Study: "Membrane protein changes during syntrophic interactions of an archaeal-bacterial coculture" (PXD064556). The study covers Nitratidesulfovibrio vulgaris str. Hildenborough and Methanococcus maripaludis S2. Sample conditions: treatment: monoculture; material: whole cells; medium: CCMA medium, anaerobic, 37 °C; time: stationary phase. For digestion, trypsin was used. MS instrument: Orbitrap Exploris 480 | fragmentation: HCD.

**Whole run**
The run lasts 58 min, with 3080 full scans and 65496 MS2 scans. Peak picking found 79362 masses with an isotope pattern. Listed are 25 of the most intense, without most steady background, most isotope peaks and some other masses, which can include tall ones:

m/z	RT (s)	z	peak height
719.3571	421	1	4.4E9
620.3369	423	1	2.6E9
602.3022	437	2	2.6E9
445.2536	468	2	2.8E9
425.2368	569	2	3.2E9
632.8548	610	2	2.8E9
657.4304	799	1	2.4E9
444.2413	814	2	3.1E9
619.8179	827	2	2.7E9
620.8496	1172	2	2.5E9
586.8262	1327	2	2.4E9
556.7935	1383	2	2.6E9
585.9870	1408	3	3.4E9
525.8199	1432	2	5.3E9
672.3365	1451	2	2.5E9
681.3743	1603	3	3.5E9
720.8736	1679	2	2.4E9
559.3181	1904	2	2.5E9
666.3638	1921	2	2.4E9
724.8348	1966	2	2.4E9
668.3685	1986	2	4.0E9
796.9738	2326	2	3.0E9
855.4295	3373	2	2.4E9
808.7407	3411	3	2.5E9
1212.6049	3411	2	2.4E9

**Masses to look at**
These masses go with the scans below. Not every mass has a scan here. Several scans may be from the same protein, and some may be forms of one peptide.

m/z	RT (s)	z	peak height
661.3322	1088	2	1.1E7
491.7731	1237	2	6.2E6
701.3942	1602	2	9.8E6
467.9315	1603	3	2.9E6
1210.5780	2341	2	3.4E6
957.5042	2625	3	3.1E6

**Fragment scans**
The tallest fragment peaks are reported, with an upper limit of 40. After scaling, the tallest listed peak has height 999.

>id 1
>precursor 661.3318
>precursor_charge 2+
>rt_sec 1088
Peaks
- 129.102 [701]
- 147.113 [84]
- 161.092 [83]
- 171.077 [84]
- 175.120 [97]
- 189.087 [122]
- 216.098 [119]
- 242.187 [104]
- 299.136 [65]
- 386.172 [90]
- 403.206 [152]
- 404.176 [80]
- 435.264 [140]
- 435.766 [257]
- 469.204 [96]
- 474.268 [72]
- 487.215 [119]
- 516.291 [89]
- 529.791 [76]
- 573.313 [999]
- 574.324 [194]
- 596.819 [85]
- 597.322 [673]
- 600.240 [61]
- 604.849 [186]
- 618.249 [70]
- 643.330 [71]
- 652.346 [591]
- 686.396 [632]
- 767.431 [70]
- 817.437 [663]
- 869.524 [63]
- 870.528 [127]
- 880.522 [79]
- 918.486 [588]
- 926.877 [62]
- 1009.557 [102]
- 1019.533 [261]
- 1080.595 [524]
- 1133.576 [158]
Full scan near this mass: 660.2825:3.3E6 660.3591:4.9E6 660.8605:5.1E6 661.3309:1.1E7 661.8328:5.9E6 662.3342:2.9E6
Matched peaks: 161.092 a2; 171.077 b2-H2O; 175.120 y1; 189.087 b2; 216.098 int. TN; 386.172 b4-H2O; 403.206 y3; 404.176 b4; 487.215 b5-H2O; 516.291 y4; 573.313 y5; 686.396 y6; 817.437 y7; 918.486 y8; 1019.533 y9; 1133.576 y10
Putative IDs: {"STNTTMIGINNR": "almost certain"}
Protein: Indole-3-glycerol phosphate synthase (trpC, Q6LYI3)
Likely co-fragmented peptide: LKAELESLYKK/2 at m/z 661.39, with 147.113 y1; 242.187 b2; 767.431 y6; 880.522 y7; 1009.557 y8; 1080.595 y9

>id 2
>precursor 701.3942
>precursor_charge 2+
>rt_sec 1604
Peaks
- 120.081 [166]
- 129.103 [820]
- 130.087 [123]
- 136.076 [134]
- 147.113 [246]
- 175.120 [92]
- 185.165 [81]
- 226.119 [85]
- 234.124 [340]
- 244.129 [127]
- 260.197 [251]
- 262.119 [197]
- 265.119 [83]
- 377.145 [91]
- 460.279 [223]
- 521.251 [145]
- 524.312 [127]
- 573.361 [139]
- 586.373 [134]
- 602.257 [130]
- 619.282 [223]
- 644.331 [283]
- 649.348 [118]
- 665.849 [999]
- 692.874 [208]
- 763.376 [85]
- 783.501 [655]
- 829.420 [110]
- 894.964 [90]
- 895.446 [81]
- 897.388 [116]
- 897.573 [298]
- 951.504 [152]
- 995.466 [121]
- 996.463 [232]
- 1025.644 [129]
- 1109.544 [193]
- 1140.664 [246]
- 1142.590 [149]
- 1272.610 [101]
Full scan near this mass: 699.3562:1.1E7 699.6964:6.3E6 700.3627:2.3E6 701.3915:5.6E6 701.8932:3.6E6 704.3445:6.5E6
Matched peaks: 120.081 immonium F; 129.103 y1-H2O; 130.087 y1-NH3; 147.113 y1; 234.124 a2; 244.129 int. DK; 260.197 y2; 262.119 b2; 377.145 b3; 460.279 y4; 524.312 int. PIIAE; 573.361 y5; 602.257 b5-NH3; 619.282 b5; 692.874 precursor-NH3^2; 783.501 y7; 829.420 b7; 1025.644 y9; 1140.664 y10; 1142.590 b10
Putative IDs: {"NFDKNPIIAEIK": "almost certain"}
Protein: Indole-3-glycerol phosphate synthase (trpC, Q6LYI3)

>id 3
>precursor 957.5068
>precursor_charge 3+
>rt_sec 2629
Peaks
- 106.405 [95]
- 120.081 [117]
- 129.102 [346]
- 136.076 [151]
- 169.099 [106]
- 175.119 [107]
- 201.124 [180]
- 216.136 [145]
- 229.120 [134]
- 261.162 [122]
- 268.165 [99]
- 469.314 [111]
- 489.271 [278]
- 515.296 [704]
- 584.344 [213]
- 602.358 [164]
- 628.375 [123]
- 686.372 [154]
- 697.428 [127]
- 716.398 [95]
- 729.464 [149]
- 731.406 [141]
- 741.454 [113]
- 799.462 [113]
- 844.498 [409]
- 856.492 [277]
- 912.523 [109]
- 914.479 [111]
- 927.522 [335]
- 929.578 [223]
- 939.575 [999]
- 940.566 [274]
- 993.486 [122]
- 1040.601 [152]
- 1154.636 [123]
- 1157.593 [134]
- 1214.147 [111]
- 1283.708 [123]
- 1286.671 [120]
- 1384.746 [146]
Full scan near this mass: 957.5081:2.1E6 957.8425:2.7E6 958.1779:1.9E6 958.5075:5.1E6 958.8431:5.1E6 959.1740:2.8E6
Matched peaks: 175.119 y1; 201.124 a2; 216.136 int. SK; 229.120 b2; 515.296 y4; 628.375 y5; 686.372 b6; 741.454 y6; 799.462 b7; 856.492 y7; 914.479 b8; 927.522 y8; 1040.601 y9; 1154.636 y10; 1157.593 y21^2; 1214.147 y22^2; 1283.708 y11; 1286.671 b12; 1384.746 y12
Putative IDs: {"DISKLELDDGTVSLTENLADLIPKDR": "almost certain"}
Protein: Indole-3-glycerol phosphate synthase (trpC, Q6LYI3)

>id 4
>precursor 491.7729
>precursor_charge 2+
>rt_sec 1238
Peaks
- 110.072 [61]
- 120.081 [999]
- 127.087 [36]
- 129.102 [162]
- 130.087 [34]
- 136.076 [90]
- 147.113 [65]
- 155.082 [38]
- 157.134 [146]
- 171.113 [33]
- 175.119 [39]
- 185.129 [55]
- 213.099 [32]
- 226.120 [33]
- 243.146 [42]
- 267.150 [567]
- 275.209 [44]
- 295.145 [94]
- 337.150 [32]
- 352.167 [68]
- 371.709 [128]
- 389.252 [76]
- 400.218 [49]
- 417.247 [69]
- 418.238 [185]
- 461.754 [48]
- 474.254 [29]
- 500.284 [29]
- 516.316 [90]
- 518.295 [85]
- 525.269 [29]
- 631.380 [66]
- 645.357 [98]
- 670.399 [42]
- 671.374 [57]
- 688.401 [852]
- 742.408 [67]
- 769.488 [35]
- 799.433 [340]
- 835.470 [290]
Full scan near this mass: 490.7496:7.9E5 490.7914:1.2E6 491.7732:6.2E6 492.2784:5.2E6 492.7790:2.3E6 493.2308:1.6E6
Matched peaks: 120.081 immonium F; 129.102 y1-H2O; 130.087 y1-NH3; 147.113 y1; 171.113 int. GL; 243.146 int. NK; 267.150 a2; 275.209 y2; 295.145 b2; 352.167 b3; 389.252 y3; 418.238 y7^2; 500.284 y4-H2O; 518.295 y4; 631.380 y5; 671.374 y6-NH3; 688.401 y6; 835.470 y7
Putative IDs: {"FFGLENKK": "almost certain"}
Protein: Conserved hypothetical archaeal protein (MMP0563, Q6LZR1)

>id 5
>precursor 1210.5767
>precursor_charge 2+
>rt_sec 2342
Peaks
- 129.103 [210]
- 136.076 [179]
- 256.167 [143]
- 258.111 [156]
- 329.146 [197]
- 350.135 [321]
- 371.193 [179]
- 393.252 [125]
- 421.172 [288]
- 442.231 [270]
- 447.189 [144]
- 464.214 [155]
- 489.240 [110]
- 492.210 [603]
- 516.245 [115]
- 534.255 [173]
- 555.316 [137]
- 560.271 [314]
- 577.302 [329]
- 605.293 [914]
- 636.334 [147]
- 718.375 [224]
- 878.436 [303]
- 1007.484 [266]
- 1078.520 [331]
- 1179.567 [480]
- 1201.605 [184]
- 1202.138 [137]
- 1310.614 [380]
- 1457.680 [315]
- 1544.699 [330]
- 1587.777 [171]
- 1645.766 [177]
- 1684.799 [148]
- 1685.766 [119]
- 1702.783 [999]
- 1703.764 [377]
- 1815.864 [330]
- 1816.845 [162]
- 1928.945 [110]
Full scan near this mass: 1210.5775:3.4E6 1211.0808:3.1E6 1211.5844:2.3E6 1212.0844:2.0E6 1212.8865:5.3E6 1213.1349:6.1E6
Matched peaks: 129.103 y1-H2O; 136.076 immonium Y; 256.167 int. AAL; 258.111 int. ADA; 329.146 int. ADAA; 350.135 b3; 371.193 int. DAAL; 393.252 y3; 421.172 b4; 464.214 a5; 492.210 b5; 577.302 a6; 605.293 b6; 636.334 y5; 718.375 b7; 878.436 y7; 1007.484 y8; 1078.520 y9; 1179.567 y10; 1310.614 y11; 1457.680 y12; 1544.699 y13; 1645.766 y14; 1685.766 y15-NH3; 1702.783 y15; 1815.864 y16; 1928.945 y17
Putative IDs: {"YADAALIGTSFMTAENQNEFVK": "almost certain"}
Protein: Indole-3-glycerol phosphate synthase (trpC, Q6LYI3)

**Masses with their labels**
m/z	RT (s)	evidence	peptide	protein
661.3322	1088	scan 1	STNTTMIGINNR	trpC
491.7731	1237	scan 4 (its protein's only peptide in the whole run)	FFGLENKK	Conserved hypothetical archaeal protein (Q6LZR1) (rests on one peptide)
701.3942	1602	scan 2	NFDKNPIIAEIK	trpC
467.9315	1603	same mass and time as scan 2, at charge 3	NFDKNPIIAEIK	trpC
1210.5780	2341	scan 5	YADAALIGTSFMTAENQNEFVK	trpC
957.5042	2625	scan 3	DISKLELDDGTVSLTENLADLIPKDR	trpC

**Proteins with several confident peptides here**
- Scans 1, 2, 3 and 5: 4 peptides of Indole-3-glycerol phosphate synthase (trpC, Q6LYI3). These scans cover residues 14-25, 145-182 and 202-223 of its 229 residues.